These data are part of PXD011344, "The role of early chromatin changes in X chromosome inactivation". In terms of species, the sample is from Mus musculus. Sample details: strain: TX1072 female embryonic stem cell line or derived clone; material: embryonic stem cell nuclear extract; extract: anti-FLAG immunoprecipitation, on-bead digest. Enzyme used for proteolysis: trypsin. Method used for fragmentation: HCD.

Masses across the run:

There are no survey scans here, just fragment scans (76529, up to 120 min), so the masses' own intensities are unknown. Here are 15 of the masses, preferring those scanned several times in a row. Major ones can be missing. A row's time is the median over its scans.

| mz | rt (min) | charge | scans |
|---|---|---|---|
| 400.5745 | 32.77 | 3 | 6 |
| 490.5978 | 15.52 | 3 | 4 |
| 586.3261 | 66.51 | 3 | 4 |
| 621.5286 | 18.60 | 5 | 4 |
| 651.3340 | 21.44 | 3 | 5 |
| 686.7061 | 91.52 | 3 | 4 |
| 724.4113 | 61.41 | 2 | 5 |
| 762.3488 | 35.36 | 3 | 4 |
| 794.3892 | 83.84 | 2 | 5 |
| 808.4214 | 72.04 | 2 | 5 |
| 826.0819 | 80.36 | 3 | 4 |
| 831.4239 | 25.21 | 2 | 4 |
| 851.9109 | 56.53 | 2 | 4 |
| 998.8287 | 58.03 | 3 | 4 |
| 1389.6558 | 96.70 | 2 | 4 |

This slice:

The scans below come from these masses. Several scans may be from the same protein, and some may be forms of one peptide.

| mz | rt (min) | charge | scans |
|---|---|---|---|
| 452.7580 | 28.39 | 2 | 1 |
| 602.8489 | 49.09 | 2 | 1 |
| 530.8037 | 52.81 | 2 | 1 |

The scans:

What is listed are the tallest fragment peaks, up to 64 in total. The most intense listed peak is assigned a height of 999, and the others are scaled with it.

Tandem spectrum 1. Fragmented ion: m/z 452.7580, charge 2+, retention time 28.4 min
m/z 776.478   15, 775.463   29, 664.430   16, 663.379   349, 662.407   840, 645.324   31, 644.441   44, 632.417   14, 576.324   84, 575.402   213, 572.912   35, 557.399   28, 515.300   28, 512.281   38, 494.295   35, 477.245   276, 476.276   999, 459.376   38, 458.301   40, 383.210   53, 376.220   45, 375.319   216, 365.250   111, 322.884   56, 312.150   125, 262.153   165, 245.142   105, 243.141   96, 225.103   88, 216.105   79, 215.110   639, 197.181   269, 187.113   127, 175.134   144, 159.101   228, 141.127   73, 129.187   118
Ions assigned:
243.141,b2+
262.153,y2+
312.150,b3-H2O+
476.276,y4+
512.281,b5-H2O+
662.407,y6+
775.463,y7+
776.478,y7+ 13C
Peptide matches:
  ELSVTISR, 99%
Source protein: Cytospin-B (Specc1, Q5SXY1)

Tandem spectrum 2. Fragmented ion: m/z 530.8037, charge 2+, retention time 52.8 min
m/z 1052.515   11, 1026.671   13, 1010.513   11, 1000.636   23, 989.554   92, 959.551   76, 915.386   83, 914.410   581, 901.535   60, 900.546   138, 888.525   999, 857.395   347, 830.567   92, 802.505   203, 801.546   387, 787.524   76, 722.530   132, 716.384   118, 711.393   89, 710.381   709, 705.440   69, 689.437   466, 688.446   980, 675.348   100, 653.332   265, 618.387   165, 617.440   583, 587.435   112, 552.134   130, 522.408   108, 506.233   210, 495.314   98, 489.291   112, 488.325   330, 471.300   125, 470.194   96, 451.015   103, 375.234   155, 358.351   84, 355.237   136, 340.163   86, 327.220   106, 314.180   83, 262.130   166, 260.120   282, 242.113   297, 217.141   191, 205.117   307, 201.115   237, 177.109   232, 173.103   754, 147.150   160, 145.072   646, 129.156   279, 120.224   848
Ions assigned:
242.113,b3-H2O+
260.120,b3+
375.234,y3+
471.300,y4-NH3+
488.325,y4+
888.525,y8+
959.551,y9+
Peptide matches:
  TASLAELISR, 99%
Source protein: NLR family, pyrin domain containing 4F (Nlrp4f, L7N1W9) (or a close relative)

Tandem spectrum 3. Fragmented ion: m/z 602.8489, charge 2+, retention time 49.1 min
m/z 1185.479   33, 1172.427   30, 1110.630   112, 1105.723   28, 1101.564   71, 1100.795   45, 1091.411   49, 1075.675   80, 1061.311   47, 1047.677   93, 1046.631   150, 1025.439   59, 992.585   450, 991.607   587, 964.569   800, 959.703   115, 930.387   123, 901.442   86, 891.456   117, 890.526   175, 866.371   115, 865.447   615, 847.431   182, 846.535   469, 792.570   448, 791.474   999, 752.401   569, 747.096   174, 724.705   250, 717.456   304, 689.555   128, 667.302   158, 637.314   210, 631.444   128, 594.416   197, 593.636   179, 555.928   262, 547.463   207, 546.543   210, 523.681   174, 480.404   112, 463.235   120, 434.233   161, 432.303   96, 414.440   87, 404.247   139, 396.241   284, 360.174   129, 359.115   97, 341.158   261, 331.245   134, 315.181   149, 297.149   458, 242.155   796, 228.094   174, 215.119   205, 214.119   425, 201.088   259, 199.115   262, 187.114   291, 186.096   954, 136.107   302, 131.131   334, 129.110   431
Ions assigned:
214.119,b2+
297.149,b3-H2O+
315.181,b3+
331.245,y3+
396.241,y7++
432.303,y4+
791.474,y7+
890.526,y8+
991.607,y9+
Peptide matches:
  NVTVPVYTALK, 90%
Source protein: Pleckstrin homology domain-containing family H member 1 (Plekhh1, Q80TI1)

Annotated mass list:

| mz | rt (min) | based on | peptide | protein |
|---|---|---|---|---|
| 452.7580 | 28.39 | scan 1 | ELSVTISR | Specc1 |
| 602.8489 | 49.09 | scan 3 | NVTVPVYTALK | Plekhh1 |
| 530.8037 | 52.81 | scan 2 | TASLAELISR | Nlrp4f (or a close relative) |